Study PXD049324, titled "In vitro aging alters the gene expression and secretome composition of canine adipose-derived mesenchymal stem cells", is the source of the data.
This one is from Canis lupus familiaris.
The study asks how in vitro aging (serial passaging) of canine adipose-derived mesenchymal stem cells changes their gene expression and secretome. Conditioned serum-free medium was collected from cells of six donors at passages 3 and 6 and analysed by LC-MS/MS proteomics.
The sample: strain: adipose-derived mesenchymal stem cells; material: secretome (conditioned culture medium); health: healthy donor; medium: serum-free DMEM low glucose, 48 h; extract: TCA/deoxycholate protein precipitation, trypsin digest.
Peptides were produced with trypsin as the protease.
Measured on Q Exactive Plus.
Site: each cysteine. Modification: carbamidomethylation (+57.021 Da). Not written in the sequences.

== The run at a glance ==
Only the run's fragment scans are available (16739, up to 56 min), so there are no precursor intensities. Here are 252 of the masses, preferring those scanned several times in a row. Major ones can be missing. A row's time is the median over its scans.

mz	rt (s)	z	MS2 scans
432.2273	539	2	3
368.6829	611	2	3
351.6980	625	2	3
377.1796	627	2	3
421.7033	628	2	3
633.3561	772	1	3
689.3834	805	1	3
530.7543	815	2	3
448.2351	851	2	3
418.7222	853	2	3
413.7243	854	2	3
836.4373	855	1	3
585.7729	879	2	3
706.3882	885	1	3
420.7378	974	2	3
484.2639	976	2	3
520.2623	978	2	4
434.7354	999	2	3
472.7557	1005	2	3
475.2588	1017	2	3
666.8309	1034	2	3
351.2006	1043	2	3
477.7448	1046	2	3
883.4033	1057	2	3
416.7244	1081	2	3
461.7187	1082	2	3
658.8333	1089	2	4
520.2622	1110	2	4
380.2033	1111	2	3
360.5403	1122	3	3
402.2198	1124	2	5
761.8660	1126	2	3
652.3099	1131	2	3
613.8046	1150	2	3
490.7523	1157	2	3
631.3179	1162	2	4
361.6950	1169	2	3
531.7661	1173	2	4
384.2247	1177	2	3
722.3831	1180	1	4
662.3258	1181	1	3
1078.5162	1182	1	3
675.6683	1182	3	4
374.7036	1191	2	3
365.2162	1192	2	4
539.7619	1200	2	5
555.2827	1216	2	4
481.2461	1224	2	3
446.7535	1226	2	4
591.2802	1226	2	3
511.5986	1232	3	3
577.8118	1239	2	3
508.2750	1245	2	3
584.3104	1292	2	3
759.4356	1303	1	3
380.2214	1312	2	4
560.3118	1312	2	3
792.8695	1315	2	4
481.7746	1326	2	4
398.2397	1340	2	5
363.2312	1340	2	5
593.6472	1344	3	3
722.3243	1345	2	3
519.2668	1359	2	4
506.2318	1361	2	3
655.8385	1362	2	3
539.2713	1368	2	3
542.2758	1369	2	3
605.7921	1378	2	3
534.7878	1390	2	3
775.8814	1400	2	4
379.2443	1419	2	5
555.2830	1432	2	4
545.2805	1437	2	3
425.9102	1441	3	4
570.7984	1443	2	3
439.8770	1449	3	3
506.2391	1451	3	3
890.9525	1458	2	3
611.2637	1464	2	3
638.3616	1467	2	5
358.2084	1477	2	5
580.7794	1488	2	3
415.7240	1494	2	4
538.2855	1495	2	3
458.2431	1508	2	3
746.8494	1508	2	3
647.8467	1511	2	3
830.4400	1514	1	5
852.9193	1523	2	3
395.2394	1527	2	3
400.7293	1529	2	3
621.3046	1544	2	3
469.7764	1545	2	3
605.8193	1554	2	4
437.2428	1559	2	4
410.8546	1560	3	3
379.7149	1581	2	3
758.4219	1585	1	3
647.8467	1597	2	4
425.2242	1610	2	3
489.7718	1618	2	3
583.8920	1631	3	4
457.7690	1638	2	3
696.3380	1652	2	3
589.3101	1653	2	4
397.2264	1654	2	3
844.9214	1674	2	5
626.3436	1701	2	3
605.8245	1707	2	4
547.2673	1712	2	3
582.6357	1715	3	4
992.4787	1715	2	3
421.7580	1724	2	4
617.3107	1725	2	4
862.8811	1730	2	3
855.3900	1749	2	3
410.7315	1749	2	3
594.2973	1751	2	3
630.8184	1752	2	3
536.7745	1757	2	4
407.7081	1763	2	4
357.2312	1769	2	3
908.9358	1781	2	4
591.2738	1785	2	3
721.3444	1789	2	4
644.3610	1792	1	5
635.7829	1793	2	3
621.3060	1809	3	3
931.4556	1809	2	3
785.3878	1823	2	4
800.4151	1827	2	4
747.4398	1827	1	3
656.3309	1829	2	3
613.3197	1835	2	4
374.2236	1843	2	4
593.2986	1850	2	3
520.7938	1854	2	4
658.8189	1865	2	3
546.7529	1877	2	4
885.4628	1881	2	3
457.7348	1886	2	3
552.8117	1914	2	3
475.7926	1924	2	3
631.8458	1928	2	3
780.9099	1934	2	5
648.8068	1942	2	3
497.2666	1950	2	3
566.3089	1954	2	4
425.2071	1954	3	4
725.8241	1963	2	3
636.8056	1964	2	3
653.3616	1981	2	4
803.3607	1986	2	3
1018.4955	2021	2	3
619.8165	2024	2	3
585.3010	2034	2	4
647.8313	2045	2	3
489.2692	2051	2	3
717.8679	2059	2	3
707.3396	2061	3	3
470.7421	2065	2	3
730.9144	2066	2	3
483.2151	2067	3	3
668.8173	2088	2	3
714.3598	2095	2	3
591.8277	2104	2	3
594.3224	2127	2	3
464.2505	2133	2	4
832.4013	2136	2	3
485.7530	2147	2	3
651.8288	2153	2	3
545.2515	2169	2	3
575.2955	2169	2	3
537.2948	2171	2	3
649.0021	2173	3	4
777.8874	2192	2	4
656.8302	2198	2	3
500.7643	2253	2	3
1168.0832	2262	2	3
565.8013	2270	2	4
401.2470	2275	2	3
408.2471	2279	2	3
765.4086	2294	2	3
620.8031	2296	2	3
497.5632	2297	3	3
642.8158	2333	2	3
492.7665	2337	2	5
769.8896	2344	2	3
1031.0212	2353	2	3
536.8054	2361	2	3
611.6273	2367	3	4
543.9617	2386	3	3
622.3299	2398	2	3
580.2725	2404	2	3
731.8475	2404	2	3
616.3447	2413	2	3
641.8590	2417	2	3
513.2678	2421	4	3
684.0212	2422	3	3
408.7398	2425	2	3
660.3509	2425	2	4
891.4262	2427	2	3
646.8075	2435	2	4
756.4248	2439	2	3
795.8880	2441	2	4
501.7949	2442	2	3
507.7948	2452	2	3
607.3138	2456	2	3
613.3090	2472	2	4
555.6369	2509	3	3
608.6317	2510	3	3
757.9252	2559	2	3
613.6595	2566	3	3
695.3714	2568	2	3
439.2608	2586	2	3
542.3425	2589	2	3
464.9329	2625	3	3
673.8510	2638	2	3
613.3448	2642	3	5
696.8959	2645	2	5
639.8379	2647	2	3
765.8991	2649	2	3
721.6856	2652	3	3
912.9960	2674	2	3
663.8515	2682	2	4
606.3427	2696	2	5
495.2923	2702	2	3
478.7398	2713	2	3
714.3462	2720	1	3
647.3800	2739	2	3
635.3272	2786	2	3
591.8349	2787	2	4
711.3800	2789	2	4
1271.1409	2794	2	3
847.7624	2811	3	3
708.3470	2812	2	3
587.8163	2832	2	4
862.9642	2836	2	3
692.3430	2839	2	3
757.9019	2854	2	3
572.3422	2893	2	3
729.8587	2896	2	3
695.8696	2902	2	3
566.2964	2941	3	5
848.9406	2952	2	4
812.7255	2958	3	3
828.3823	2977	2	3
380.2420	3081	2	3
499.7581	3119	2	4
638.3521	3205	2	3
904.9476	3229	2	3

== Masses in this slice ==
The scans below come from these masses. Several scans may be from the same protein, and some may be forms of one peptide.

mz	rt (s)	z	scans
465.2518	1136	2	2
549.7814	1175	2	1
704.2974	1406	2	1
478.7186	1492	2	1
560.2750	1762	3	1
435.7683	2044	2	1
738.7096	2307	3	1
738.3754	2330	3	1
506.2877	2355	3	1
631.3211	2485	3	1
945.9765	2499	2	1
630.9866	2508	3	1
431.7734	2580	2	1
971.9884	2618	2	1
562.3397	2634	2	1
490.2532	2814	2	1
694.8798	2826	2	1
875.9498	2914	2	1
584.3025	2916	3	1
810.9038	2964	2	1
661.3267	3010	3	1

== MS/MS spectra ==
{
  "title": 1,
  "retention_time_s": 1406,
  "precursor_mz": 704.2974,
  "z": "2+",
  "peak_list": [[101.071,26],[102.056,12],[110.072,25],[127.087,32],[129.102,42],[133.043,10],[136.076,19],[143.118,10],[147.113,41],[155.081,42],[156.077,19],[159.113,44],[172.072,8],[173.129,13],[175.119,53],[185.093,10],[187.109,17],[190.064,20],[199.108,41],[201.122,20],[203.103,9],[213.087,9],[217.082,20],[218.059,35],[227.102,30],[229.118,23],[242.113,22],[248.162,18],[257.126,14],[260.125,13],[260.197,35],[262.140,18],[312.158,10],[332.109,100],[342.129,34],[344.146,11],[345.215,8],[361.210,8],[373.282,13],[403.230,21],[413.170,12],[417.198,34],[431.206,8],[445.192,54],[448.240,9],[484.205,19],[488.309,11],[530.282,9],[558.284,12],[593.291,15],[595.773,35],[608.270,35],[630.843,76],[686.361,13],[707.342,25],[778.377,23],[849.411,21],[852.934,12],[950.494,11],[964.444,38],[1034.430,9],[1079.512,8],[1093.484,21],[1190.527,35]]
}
Possible peptides:
* GCPEDAAVCSVDK [very high]
Protein: Cation-independent mannose-6-phosphate receptor (IGF2R, B1H0W0)
Assigned peaks: 129.102 y1-H2O; 147.113 y1; 964.444 y9; 1190.527 y11; 218.059 b2; 608.270 y5; 595.773 y11²⁺; 342.129 int PED; 707.342 y6; 778.377 y7; 1093.484 y10; 849.411 y8; 190.064 a2; 484.205 int PEDAA; 262.140 y2; 413.170 int PEDA; 102.056 imm. E; 133.043 imm. C(cam); 448.240 y4; 361.210 y3

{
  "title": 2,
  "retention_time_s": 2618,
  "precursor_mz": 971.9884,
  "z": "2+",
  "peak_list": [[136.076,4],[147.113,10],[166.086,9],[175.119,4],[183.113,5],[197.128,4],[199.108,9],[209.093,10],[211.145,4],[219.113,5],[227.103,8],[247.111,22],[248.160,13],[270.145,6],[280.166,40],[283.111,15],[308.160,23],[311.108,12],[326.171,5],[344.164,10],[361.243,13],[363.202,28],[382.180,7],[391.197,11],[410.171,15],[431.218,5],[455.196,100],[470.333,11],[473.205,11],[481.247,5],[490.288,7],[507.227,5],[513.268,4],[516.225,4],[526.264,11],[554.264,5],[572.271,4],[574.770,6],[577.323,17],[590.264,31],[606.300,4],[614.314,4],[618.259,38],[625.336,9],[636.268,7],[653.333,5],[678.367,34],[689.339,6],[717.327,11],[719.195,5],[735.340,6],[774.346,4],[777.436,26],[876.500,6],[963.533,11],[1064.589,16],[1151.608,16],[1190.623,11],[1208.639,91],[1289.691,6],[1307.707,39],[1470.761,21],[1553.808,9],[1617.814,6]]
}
Possible peptides:
* EPVM[Oxidation]YVGSTSVVTSELTK [very high]
Protein: Complement C1s subcomponent (C1S, A0A8I3PUL5)
Assigned peaks: 455.196 b4-H2O; 1208.639 y12; 1307.707 y13; 618.259 b5-H2O; 678.367 y6; 777.436 y7; 308.160 b3-H2O; 247.111 int VM[Oxidation]; 1470.761 y14; 577.323 y5; 1064.589 y10; 1151.608 y11; 410.171 int VM[Oxidation]Y; 283.111 int M[Oxidation]Y-CO; 248.160 y2; 361.243 y3; 311.108 int M[Oxidation]Y; 1190.623 y12-H2O; 963.533 y9; 473.205 b4; 717.327 b6-H2O; 147.113 y1; 209.093 b2-H2O; 344.164 int PVM[Oxidation]; 199.108 a2; 1553.808 y15-CH4SO; 227.103 b2; 490.288 y4; 636.268 b5; 1617.814 y15; 735.340 b6; 876.500 y8; 1289.691 y13-H2O; 326.171 b3; 507.227 int PVM[Oxidation]Y; 136.076 imm. Y; 572.271 b5-CH4SO; 197.128 int PV; 774.346 b7-H2O

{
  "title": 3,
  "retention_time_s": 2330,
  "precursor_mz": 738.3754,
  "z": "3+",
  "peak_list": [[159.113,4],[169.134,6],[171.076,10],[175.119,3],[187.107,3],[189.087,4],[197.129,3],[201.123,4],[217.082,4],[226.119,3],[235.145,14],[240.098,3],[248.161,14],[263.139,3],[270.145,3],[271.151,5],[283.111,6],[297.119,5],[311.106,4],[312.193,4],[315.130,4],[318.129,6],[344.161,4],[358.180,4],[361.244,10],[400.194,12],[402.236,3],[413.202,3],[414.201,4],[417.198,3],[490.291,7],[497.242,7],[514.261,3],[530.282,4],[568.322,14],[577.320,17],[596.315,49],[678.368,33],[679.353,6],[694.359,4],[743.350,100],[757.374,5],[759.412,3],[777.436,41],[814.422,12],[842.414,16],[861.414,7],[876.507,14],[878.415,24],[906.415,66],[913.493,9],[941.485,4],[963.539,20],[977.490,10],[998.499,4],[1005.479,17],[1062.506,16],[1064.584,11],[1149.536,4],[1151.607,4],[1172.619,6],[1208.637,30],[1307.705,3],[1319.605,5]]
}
Against scan 2, this peptide measures about 270.14 Da heavier. The peaks in common include scan 2's y6, y7, y8, y9, y10, y11, y12 and y13. Shifted by that mass: that scan's b2 to 497.242 (b4 here), b3 to 596.315 (b5 here), b4 to 743.350 (b6 here), b5 to 906.415 (b7 here), b6 to 1005.479 (b8 here).
Possible peptides:
* NREPVM[Oxidation]YVGSTSVVTSELTK [very high]
Protein: Complement C1s subcomponent (C1S, A0A8I3PUL5)
Assigned peaks: 743.350 b6; 906.415 b7; 596.315 b5; 777.436 y7; 678.368 y6; 1208.637 y12; 878.415 a7; 963.539 y9; 1005.479 b8; 577.320 y5; 842.414 b7-CH4SO; 1062.506 b9; 568.322 a5; 248.161 y2; 235.145 int YV-CO; 876.507 y8; 400.194 b3; 1064.584 y10; 171.076 int ST-H2O; 977.490 a8; 361.244 y3; 490.291 y4; 497.242 b4; 318.129 int TSE; 169.134 int PV-CO; 679.353 b6-CH4SO; 283.111 int M[Oxidation]Y-CO; 271.151 b2; 1319.605 b12-H2O; 159.113 int SV-CO; 1151.607 y11; 311.106 int M[Oxidation]Y; 941.485 b8-CH4SO; 998.499 b9-CH4SO; 201.123 int VT; 1149.536 b10; 217.082 int SE; 189.087 int ST; 417.198 int VTSE; 1307.705 y13; 187.107 int SV; 197.129 int PV; 263.139 int YV

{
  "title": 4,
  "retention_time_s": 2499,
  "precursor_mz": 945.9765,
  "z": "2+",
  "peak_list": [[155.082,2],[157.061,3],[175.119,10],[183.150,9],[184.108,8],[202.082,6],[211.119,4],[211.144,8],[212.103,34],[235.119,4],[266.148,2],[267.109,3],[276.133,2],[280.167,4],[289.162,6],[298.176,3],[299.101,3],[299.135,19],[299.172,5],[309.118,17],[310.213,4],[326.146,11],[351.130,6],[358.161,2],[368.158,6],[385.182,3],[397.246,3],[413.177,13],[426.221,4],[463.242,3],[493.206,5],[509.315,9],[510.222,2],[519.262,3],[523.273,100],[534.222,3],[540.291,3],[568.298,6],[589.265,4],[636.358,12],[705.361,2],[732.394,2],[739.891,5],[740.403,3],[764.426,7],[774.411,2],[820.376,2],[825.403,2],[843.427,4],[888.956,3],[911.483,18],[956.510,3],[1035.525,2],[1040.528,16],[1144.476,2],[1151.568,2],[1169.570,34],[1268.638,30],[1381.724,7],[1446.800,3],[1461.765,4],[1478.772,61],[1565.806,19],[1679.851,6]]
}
Possible peptides:
* NPNSPIVEEFQIPHNR [very high]
Protein: Complement C1s subcomponent (C1S, A0A8I3PUL5)
Assigned peaks: 523.273 y4; 1478.772 y12; 212.103 b2; 1169.570 y9; 1268.638 y10; 1565.806 y13; 299.135 int PNS; 911.483 y7; 309.118 b3-NH3; 1040.528 y8; 413.177 b4; 636.358 y5; 326.146 b3; 175.119 y1; 183.150 int PI-CO; 211.144 int PI; 184.108 a2; 1381.724 y11; 1679.851 y14; 289.162 y2; 202.082 int NS; 568.298 int PIVEE; 739.891 y12²⁺; 493.206 b5-NH3; 310.213 int PIV; 235.119 int PH; 426.221 y3; 280.167 int SPI-H2O; 298.176 int SPI; 397.246 int SPIV; 385.182 a4; 888.956 y15²⁺; 534.222 int EEFQ; 705.361 b7-NH3; 276.133 int FQ; 1151.568 y9-H2O; 358.161 int VEE

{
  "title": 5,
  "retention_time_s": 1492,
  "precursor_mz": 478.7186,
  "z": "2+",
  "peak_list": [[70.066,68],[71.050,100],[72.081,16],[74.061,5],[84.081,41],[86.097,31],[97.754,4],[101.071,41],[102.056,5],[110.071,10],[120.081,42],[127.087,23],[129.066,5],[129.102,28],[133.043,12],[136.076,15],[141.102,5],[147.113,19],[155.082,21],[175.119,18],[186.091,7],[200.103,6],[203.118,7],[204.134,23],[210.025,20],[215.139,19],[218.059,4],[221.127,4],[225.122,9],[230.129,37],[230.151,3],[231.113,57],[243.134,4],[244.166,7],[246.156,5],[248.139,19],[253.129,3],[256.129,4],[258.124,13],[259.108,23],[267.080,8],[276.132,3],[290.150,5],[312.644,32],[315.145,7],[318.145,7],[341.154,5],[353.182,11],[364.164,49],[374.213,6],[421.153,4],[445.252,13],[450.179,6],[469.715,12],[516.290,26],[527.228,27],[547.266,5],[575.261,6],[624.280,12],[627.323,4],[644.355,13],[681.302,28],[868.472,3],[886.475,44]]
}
Possible peptides:
* QFGPYCGK [very high]
Protein: Complement C1s subcomponent (C1S, A0A8I3PUL5)
Assigned peaks: 70.066 imm. P; 364.164 y3; 120.081 imm. F; 84.081 imm. K-NH3; 101.071 a1; 312.644 y5²⁺; 129.102 y1-H2O; 681.302 y6; 527.228 y4; 204.134 y2; 259.108 b2-NH3; 147.113 y1; 248.139 a2; 136.076 imm. Y; 258.124 b2-H2O; 469.715 p-H2O²⁺; 624.280 y5; 133.043 imm. C(cam); 315.145 b3-H2O; 318.145 int GPY; 575.261 b5-H2O; 341.154 y6²⁺; 421.153 int PYC; 276.132 b2

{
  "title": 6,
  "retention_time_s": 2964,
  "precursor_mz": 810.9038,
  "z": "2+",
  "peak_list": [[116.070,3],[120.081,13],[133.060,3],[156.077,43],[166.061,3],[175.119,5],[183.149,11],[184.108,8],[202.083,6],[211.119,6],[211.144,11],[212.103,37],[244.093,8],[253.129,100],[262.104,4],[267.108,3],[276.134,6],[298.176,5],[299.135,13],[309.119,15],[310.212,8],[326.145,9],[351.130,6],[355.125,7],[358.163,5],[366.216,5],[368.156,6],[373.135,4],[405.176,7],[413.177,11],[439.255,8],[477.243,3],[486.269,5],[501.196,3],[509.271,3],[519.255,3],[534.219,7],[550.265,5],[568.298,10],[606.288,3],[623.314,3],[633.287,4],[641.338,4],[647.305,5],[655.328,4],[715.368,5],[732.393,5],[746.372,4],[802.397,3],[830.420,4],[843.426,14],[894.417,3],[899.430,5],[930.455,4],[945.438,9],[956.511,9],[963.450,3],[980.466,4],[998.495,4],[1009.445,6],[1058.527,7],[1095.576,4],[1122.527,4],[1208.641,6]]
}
Against scan 4, this peptide measures about 270.15 Da lighter. Recurring here: scan 4's b2, b3 and b4. Moved by the same mass: scan 4's y3 to 156.077 (y1 here), y4 to 253.129 (y2 here), y5 to 366.216 (y3 here), y7 to 641.338 (y5 here), y9 to 899.430 (y7 here).
Possible peptides:
* NPNSPIVEEFQIPH [very high]
Protein: Complement C1s subcomponent (C1S, A0A8I3PUL5)
Assigned peaks: 253.129 y2; 156.077 y1; 212.103 b2; 309.119 b3-NH3; 299.135 int PNS; 120.081 imm. F; 183.149 int PI-CO; 211.144 int PI; 413.177 b4; 568.298 int PIVEE; 326.145 b3; 439.255 int PIVE; 184.108 a2; 310.212 int PIV; 405.176 int EFQ; 534.219 int EEFQ; 276.134 int FQ; 1208.641 y10; 202.083 int NS; 899.430 y7; 715.368 int PIVEEF; 366.216 y3; 486.269 int FQIP; 358.163 int VEE; 298.176 int SPI; 998.495 y8; 641.338 y5; 980.466 b9; 606.288 b6-NH3; 963.450 b9-NH3; 802.397 p-NH3²⁺; 509.271 int PNSPI; 623.314 b6; 477.243 y4-NH3

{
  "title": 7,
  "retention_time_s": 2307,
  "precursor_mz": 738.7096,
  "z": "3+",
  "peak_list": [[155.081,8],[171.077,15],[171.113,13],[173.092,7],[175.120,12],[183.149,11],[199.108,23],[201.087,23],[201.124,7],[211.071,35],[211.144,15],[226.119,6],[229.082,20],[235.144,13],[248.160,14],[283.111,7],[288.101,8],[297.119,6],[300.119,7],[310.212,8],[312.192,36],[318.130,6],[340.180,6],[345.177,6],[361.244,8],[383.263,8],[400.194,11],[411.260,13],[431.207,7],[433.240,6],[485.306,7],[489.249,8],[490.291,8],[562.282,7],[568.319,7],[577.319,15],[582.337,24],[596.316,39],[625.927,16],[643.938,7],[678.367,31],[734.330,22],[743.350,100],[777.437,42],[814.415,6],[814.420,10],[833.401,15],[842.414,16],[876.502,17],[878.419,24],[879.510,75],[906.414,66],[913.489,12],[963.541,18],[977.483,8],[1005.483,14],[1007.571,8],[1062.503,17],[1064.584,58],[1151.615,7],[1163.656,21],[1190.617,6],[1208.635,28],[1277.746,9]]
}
Possible peptides:
* NREPVM[Oxidation]YVGSTSVVTSELTK at M+1 [very high]
Protein: Complement C1s subcomponent (C1S, A0A8I3PUL5)
Assigned peaks: 743.350 b6; 906.414 b7; 1064.584 y10; 777.437 y7; 596.316 b5; 678.367 y6; 1208.635 y12; 878.419 a7; 963.541 y9; 876.502 y8; 1062.503 b9; 842.414 b7-CH4SO; 577.319 y5; 1005.483 b8; 248.160 y2; 400.194 b3; 490.291 y4; 361.244 y3; 977.483 a8; 300.119 int TSE-H2O; 201.124 int VT; 568.319 a5; 1151.615 y11; 318.130 int TSE; 1190.617 y12-H2O; 345.177 int VGST

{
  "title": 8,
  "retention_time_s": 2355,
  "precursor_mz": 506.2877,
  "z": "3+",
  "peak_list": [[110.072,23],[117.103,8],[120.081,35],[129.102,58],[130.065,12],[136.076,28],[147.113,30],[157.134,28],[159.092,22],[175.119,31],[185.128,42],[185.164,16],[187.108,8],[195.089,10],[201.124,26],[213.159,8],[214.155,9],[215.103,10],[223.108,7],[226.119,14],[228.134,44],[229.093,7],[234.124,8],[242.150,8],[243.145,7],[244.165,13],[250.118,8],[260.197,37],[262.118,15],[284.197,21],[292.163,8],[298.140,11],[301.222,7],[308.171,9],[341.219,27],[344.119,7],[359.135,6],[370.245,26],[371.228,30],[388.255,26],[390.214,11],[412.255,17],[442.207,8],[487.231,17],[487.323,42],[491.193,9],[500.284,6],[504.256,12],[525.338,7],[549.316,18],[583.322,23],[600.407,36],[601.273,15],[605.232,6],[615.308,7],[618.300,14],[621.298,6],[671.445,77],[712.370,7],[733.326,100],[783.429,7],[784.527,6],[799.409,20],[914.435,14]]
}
Possible peptides:
* KNFNNDIALVQLK [very high]
Protein: Complement C1s subcomponent (C1S, A0A8I3PUL5)
Assigned peaks: 733.326 b6; 671.445 y6; 129.102 y1-H2O; 228.134 int VQ; 487.323 y4; 185.128 int IA; 260.197 y2; 600.407 y5; 120.081 imm. F; 147.113 y1; 371.228 y3-NH3; 157.134 int IA-CO; 341.219 int LVQ; 370.245 y3-H2O; 388.255 y3; 284.197 int ALV; 412.255 int ALVQ; 487.231 b4-NH3; 185.164 int LV-CO; 262.118 int NF; 601.273 b5-NH3; 618.300 b5; 226.119 b2-NH3; 244.165 y4²⁺; 504.256 b4; 390.214 b3; 214.155 int QL-CO; 234.124 int NF-CO; 242.150 int QL; 213.159 int LV; 243.145 b2; 229.093 int NN; 344.119 int NND; 784.527 y7; 500.284 p-H2O³⁺

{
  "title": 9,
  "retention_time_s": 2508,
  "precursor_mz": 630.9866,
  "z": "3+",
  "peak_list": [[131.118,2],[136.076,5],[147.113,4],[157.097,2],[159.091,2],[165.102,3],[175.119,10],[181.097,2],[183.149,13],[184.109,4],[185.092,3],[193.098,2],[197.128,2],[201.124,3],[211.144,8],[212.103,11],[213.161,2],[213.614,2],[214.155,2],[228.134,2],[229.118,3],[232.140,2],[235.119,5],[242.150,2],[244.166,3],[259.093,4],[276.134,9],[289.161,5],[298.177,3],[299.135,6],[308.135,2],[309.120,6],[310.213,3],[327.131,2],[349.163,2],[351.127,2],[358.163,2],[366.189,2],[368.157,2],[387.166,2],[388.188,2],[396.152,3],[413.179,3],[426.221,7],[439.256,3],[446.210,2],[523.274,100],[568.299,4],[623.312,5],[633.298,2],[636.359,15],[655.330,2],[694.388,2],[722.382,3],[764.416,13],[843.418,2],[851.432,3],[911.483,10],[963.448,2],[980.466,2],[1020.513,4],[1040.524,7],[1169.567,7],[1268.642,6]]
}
The same neutral mass as scan 4, in a different charge state and at about the same time. Recurring here: that scan's y2, y3, y4, y5, y7, y8, y9 and y10.
Possible peptides:
* NPNSPIVEEFQIPHNR [very high]
Protein: Complement C1s subcomponent (C1S, A0A8I3PUL5)
Assigned peaks: 523.274 y4; 636.359 y5; 183.149 int PI-CO; 764.416 y6; 212.103 b2; 175.119 y1; 911.483 y7; 276.134 int FQ; 211.144 int PI; 426.221 y3; 1169.567 y9; 1040.524 y8; 1268.642 y10; 299.135 int PNS; 309.120 b3-NH3; 289.161 y2; 235.119 int PH; 623.312 b6; 259.093 int EE; 184.109 a2; 568.299 int PIVEE; 185.092 int SP; 298.177 int SPI; 229.118 int VE; 396.152 b4-NH3; 722.382 b7; 413.179 b4; 310.213 int PIV; 439.256 int PIVE; 201.124 int VE-CO; 851.432 b8; 213.614 y3²⁺; 242.150 int QI; 980.466 b9; 349.163 int PHN; 358.163 int VEE; 694.388 a7; 214.155 int QI-CO; 157.097 int SP-CO; 308.135 b3-H2O; 963.448 b9-NH3; 213.161 int IV

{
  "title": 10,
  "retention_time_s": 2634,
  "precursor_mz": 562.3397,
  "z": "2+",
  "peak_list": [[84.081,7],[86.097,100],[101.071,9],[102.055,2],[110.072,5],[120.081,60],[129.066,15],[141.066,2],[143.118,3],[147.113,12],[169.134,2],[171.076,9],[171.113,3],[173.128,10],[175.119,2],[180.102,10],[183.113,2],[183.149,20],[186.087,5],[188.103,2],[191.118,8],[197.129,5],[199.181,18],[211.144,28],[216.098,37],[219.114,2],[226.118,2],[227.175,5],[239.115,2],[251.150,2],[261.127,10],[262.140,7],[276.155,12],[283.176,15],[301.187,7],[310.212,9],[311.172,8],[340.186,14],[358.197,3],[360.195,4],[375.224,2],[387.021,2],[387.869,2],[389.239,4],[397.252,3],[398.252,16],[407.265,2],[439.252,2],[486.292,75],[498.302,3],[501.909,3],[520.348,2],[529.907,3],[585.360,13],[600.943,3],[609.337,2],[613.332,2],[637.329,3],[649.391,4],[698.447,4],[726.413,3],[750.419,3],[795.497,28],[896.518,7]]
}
Possible peptides:
* GASLPIVPLEK [very high]
Protein: Complement C1s subcomponent (C1S, A0A8I3PUL5)
Assigned peaks: 86.097 imm. L/I; 486.292 y4; 216.098 b3; 795.497 y7; 211.144 int LP; 183.149 int LP-CO; 398.252 y7²⁺; 129.066 b2; 340.186 int PLE; 585.360 y5; 147.113 y1; 276.155 y2; 310.212 int PIV; 101.071 a2; 311.172 b4-H2O; 84.081 imm. K-NH3; 197.129 int VP; 698.447 y6; 649.391 int PIVPLE; 389.239 y3; 102.055 imm. E; 407.265 int PIVP; 520.348 int PIVPL; 439.252 int VPLE; 169.134 int VP-CO; 188.103 a3

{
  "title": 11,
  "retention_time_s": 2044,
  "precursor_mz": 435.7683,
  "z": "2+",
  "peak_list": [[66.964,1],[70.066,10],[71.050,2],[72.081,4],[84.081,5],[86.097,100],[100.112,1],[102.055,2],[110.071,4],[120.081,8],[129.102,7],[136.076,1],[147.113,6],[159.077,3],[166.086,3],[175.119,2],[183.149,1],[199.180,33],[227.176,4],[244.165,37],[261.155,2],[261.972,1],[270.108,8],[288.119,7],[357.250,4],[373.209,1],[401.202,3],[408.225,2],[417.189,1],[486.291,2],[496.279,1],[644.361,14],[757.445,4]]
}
Possible peptides:
* LLGTELPK [very high]
Protein: Complement C1s subcomponent (C1S, A0A8I3PUL5)
Assigned peaks: 86.097 imm. L/I; 244.165 y2; 199.180 a2; 644.361 y6; 70.066 imm. P; 270.108 int GTE-H2O; 288.119 int GTE; 129.102 y1-H2O; 147.113 y1; 84.081 imm. K-NH3; 227.176 b2; 757.445 y7; 357.250 y3; 401.202 int LGTE; 159.077 int GT; 102.055 imm. E; 486.291 y4; 496.279 b5-H2O

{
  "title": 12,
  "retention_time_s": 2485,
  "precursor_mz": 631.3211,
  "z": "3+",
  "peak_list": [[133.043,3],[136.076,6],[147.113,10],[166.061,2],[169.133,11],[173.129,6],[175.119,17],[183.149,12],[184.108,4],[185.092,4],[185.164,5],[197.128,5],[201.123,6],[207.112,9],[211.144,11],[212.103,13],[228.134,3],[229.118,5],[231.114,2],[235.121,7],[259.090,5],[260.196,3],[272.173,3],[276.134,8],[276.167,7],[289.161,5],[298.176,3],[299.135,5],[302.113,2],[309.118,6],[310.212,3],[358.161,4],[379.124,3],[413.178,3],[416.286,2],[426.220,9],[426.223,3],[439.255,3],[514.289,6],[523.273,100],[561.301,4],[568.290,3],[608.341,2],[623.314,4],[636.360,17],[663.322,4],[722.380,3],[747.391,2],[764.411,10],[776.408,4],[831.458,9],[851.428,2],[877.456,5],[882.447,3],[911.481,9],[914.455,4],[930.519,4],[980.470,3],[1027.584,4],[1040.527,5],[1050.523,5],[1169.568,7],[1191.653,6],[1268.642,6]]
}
Possible peptides:
* NPNSPIVEEFQIPHNR at M+1 [very high]
Protein: Complement C1s subcomponent (C1S, A0A8I3PUL5)
Assigned peaks: 523.273 y4; 175.119 y1; 636.360 y5; 212.103 b2; 183.149 int PI-CO; 211.144 int PI; 764.411 y6; 426.220 y3; 911.481 y7; 276.134 int FQ; 235.121 int PH; 1169.568 y9; 1268.642 y10; 309.118 b3-NH3; 201.123 int VE-CO; 229.118 int VE; 1040.527 y8; 299.135 int PNS; 289.161 y2; 184.108 a2; 185.092 int SP; 358.161 int VEE; 623.314 b6; 722.380 b7; 439.255 int PIVE; 310.212 int PIV; 298.176 int SPI; 980.470 b9; 413.178 b4; 851.428 b8; 747.391 y6-NH3; 608.341 int PNSPIV

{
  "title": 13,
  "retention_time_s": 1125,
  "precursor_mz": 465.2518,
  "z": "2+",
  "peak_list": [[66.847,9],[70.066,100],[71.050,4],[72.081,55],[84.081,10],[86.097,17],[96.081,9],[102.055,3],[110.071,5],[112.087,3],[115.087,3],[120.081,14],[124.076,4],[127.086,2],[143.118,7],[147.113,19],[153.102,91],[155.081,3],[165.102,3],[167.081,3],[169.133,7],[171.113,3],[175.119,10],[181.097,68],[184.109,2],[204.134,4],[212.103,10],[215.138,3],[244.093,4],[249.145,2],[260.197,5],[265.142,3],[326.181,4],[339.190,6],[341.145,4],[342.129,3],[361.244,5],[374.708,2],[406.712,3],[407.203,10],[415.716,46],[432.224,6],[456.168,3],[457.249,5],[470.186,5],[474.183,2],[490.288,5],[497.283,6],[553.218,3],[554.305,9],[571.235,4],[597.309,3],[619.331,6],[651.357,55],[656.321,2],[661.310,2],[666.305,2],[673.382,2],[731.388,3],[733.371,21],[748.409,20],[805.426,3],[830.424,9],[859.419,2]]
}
Possible peptides:
* VPNEETLK [very high]
Protein: Complement C1s subcomponent (C1S, A0A8I3PUL5)
Assigned peaks: 70.066 imm. P; 72.081 imm. V; 415.716 y7²⁺; 733.371 y6; 147.113 y1; 86.097 imm. L/I; 212.103 int PN; 407.203 y7-NH3²⁺; 84.081 imm. K-NH3; 830.424 y7; 169.133 a2; 619.331 y5; 470.186 int PNEE; 361.244 y3; 490.288 y4; 260.197 y2; 341.145 int PNE; 244.093 int NE; 571.235 int PNEET; 215.138 int TL; 102.055 imm. E; 406.712 y7-H2O²⁺; 474.183 int NEET; 184.109 int PN-CO

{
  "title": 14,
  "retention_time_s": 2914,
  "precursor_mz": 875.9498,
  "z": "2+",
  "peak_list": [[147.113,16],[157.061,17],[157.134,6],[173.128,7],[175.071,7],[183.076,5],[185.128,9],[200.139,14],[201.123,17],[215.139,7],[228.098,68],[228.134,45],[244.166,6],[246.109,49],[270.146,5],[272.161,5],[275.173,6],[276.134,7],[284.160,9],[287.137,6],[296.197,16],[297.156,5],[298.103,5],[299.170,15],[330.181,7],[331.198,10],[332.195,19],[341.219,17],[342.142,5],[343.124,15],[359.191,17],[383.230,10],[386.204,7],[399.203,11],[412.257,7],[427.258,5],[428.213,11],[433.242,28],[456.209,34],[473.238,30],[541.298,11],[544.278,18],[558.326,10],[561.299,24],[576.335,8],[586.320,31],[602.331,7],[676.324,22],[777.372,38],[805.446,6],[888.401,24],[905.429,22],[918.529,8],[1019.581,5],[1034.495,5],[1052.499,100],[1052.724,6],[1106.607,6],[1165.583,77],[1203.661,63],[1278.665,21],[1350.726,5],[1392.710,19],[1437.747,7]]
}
Possible peptides:
* SSALNIIFQTDQTGQK [very high]
Protein: Complement C1s subcomponent (C1S, A0A8I3PUL5)
Assigned peaks: 1052.499 y9; 1165.583 y10; 228.098 b3-H2O; 246.109 b3; 228.134 int LN; 777.372 y7; 456.209 b5-NH3; 586.320 b6; 473.238 b5; 433.242 y4; 888.401 y8-NH3; 561.299 y5; 905.429 y8; 676.324 y6; 1278.665 y11; 332.195 y3; 1392.710 y12; 544.278 y5-NH3; 359.191 b4; 157.061 b2-H2O; 341.219 int LNI; 147.113 y1; 299.170 int ALN; 200.139 int LN-CO; 558.326 a6; 331.198 a4; 185.128 int AL; 276.134 int FQ; 175.071 b2; 386.204 int SALN; 412.257 int ALNI; 275.173 y2; 157.134 int AL-CO; 287.137 int QTG; 272.161 int SAL; 1034.495 y9-H2O

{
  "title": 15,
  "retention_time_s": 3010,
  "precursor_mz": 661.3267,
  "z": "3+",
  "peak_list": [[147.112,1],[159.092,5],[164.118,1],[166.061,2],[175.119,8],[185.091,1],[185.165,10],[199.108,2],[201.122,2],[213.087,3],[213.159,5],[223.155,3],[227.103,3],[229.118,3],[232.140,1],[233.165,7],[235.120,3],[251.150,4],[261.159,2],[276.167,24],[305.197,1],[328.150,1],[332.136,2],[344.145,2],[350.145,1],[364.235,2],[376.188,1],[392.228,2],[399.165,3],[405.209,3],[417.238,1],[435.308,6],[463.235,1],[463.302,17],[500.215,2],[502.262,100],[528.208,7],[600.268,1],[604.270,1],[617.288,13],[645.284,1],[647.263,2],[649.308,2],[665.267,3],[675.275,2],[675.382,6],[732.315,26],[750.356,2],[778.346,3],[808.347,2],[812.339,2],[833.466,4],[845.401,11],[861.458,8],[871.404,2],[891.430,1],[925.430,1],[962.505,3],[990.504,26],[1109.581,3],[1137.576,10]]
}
Possible peptides:
* VIIHPDWEFLDDPETR [very high]
Protein: Complement C1s subcomponent (C1S, A0A8I3PUL5)
Assigned peaks: 502.262 y4; 732.315 y6; 990.504 b8; 276.167 y2; 463.302 b4; 617.288 y5; 845.401 y7; 1137.576 b9; 185.165 a2; 175.119 y1; 861.458 b7; 233.165 int FL-CO; 528.208 int PDWE; 435.308 a4; 675.382 b6; 159.092 imm. W; 213.159 b2; 251.150 int IH; 833.466 a7; 405.209 y3; 962.505 a8; 399.165 int PDW; 1109.581 a9; 223.155 int IH-CO; 229.118 int LD; 235.120 int HP; 213.087 int PD; 227.103 int PE; 364.235 int IIH; 675.275 int PDWEF; 201.122 int LD-CO; 261.159 int FL; 344.145 int LDD; 199.108 int PE-CO; 185.091 int PD-CO; 376.188 int FLD; 600.268 y5-NH3; 328.150 int PET; 350.145 int HPD

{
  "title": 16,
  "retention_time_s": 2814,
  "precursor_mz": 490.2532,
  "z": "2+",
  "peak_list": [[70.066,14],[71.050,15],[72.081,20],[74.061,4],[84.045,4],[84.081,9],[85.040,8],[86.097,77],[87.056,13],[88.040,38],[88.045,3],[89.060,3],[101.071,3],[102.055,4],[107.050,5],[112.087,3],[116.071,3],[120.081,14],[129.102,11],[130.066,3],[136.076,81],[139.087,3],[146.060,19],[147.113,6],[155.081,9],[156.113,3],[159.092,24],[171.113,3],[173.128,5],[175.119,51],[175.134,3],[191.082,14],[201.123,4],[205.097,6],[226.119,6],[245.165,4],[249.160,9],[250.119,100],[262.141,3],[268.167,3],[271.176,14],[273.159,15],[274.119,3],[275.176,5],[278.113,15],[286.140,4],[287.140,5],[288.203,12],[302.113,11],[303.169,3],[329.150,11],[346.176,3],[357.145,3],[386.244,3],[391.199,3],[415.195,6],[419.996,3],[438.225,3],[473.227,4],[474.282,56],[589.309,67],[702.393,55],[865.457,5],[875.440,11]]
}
Possible peptides:
* NYIDWIR [very high]
Protein: Complement C1s subcomponent (C1S, A0A8I3PUL5)
Assigned peaks: 250.119 a2; 136.076 imm. Y; 86.097 imm. L/I; 589.309 y4; 474.282 y3; 702.393 y5; 175.119 y1; 88.040 imm. D; 159.092 imm. W; 278.113 b2; 271.176 y2-NH3; 87.056 a1; 288.203 y2; 302.113 int DW; 415.195 int IDW; 865.457 y6; 391.199 b3; 112.087 imm. R-NH3; 274.119 int DW-CO

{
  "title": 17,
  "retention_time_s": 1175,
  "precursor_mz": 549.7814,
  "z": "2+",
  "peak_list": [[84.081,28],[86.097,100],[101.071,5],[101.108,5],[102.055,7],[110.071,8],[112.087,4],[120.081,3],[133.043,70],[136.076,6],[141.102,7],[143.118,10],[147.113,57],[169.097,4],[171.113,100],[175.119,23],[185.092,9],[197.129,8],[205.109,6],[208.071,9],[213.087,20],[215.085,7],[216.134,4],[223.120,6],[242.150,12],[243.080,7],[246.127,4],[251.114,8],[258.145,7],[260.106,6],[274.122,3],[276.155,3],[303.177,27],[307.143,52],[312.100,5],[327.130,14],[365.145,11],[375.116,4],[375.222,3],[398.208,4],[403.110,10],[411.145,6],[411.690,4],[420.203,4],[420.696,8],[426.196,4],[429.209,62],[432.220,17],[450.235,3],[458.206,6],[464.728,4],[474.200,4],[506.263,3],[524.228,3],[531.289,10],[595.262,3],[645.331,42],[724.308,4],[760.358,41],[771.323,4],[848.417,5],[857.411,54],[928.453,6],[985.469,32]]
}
Possible peptides: no peptide assigned

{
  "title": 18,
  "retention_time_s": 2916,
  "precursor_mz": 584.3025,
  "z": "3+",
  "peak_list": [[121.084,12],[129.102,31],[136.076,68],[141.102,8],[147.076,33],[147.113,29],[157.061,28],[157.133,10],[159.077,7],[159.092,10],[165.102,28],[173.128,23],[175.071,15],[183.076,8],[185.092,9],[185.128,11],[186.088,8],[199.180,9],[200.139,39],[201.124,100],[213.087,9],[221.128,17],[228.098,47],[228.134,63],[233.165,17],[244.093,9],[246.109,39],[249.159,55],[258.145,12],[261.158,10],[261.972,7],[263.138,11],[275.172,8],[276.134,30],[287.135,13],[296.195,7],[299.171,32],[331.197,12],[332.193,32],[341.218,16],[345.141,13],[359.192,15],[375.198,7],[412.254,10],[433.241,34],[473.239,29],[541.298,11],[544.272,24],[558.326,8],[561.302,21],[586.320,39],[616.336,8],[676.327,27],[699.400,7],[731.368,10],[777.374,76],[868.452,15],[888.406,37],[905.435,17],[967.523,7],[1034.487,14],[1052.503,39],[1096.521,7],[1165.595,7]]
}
Same neutral mass as scan 14, in a different charge state and at about the same time. Shared peaks include scan 14's y3, y4, y5, y6, y7, y8, y9 and y10.
Possible peptides:
* SSALNIIFQTDQTGQK [very high]
Protein: Complement C1s subcomponent (C1S, A0A8I3PUL5)
Assigned peaks: 777.374 y7; 228.134 int LN; 228.098 b3-H2O; 200.139 int LN-CO; 586.320 b6; 246.109 b3; 1052.503 y9; 888.406 y8-NH3; 433.241 y4; 147.076 a2; 332.193 y3; 299.171 int ALN; 129.102 y1-H2O; 276.134 int FQ; 147.113 y1; 473.239 b5; 157.061 b2-H2O; 676.327 y6; 544.272 y5-NH3; 561.302 y5; 233.165 int IF-CO; 905.435 y8; 341.218 int LNI; 175.071 b2; 359.192 b4; 1034.487 y9-H2O; 287.135 int QTG; 345.141 int QTD; 258.145 y2-NH3; 331.197 a4; 185.128 int AL; 157.133 int AL-CO; 261.158 int IF; 412.254 int ALNI; 244.093 int DQ; 275.172 y2; 186.088 int GQ; 558.326 a6; 159.077 int SA; 1165.595 y10; 699.400 b7

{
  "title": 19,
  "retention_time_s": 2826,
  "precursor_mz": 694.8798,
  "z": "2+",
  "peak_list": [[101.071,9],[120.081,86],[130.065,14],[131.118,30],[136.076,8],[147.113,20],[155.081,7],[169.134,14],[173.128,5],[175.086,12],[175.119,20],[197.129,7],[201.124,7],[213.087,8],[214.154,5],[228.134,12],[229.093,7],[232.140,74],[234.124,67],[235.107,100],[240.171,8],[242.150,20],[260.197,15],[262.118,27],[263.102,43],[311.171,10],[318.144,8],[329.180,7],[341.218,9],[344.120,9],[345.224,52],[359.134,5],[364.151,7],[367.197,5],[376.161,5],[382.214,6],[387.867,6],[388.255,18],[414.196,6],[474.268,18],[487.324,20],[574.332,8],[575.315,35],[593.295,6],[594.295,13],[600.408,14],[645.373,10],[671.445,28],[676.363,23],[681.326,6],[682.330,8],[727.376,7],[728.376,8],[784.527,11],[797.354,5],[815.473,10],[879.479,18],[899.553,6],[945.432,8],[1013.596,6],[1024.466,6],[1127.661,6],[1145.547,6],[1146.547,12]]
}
Compared with scan 8, the neutral mass is about 128.10 Da lighter. Shared peaks include that scan's y1, y2, y3, y4, y5, y6 and y7. Shifted by that mass: that scan's b3 to 262.118 (b2 here), b4 to 376.161 (b3 here).
Possible peptides:
* NFNNDIALVQLK [very high]
Protein: Complement C1s subcomponent (C1S, A0A8I3PUL5)
Assigned peaks: 120.081 imm. F; 234.124 a2; 671.445 y6; 262.118 b2; 487.324 y4; 147.113 y1; 388.255 y3; 260.197 y2; 600.408 y5; 784.527 y7; 101.071 imm. Q; 344.120 int NND; 341.218 int LVQ; 899.553 y8; 1013.596 y9; 414.196 int NDIA; 359.134 b3-NH3; 376.161 b3

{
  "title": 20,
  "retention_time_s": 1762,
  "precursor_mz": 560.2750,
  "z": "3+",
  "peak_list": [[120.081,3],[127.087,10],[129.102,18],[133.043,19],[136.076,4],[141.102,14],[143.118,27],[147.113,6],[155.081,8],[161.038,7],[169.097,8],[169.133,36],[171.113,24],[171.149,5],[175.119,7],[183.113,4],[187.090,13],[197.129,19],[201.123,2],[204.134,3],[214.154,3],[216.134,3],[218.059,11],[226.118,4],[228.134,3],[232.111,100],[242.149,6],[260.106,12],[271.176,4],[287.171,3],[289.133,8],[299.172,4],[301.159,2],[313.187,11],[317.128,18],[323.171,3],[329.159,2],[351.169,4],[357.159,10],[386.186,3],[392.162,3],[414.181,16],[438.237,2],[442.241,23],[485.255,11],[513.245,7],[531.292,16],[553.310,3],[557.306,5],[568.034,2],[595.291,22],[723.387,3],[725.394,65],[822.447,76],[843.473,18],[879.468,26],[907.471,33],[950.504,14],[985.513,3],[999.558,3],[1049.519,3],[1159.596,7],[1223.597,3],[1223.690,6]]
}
Possible peptides:
* CVPVCGVPSKPFM[Oxidation]GK [very high]
Protein: Complement C1s subcomponent (C1S, A0A8I3PUL5)
Assigned peaks: 232.111 a2; 907.471 y8; 595.291 y5; 133.043 a1; 317.128 int VCG; 843.473 y8-CH4SO; 129.102 y1-H2O; 531.292 y5-CH4SO; 414.181 int PVCG; 260.106 b2; 313.187 int PSK; 357.159 b3; 513.245 int PVCGV; 1159.596 y11-CH4SO; 147.113 y1; 557.306 int PSKPF; 351.169 y3; 1223.597 y11; 287.171 y3-CH4SO; 392.162 int PFM[Oxidation]; 204.134 y2; 999.558 y10-CH4SO; 120.081 imm. F; 723.387 y6

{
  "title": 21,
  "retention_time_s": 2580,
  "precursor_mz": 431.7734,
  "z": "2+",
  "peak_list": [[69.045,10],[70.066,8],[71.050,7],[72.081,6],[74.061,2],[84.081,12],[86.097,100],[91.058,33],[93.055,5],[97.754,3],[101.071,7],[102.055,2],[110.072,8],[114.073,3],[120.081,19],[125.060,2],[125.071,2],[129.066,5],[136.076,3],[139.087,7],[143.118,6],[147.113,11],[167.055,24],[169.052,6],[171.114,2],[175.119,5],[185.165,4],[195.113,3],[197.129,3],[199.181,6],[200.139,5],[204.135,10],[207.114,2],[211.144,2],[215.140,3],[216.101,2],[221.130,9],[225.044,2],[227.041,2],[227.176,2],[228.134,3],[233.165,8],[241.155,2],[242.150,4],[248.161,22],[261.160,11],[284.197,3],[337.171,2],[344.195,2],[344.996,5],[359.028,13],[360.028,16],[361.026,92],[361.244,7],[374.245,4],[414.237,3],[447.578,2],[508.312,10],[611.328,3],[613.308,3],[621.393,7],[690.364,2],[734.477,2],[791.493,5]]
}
Possible peptides:
* AGIIFITK [very high]
Protein: C-C motif chemokine (CCL14, A0A8P0SMB4)
Assigned peaks: 86.097 imm. L/I; 248.161 y2; 120.081 imm. F; 84.081 imm. K-NH3; 147.113 y1; 508.312 y4; 101.071 a2; 621.393 y5; 361.244 y3; 129.066 b2; 791.493 y7; 242.150 b3; 374.245 int IIF; 284.197 int GII; 74.061 imm. T; 734.477 y6

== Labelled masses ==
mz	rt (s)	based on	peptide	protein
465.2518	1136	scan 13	VPNEETLK	C1S
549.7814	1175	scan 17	unassigned	-
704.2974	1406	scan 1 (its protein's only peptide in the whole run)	GCPEDAAVCSVDK	IGF2R (rests on one peptide)
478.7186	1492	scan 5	QFGPYCGK	C1S
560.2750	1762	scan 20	CVPVCGVPSKPFM[Oxidation]GK	C1S
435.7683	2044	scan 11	LLGTELPK	C1S
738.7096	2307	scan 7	NREPVM[Oxidation]YVGSTSVVTSELTK at M+1	C1S
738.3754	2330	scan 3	NREPVM[Oxidation]YVGSTSVVTSELTK	C1S
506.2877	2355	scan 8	KNFNNDIALVQLK	C1S
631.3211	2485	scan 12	NPNSPIVEEFQIPHNR at M+1	C1S
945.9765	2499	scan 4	NPNSPIVEEFQIPHNR	C1S
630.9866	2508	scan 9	NPNSPIVEEFQIPHNR	C1S
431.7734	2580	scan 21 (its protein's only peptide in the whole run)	AGIIFITK	CCL14 (rests on one peptide)
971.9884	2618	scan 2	EPVM[Oxidation]YVGSTSVVTSELTK	C1S
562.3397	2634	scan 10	GASLPIVPLEK	C1S
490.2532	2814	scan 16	NYIDWIR	C1S
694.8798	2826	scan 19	NFNNDIALVQLK	C1S
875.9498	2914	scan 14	SSALNIIFQTDQTGQK	C1S
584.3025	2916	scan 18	SSALNIIFQTDQTGQK	C1S
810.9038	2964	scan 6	NPNSPIVEEFQIPH	C1S
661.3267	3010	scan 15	VIIHPDWEFLDDPETR	C1S

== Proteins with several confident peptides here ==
- Scans 2, 3, 4, 5, 6, 7, 8, 9, 10, 11, 12, 13, 14, 15, 16, 18, 19 and 20: 14 peptides of Complement C1s subcomponent (C1S, A0A8I3PUL5). These scans cover residues 97-112, 253-260, 272-287, 420-442, 487-506, 515-543, 591-601, 647-654 and 678-684 of its 696 residues.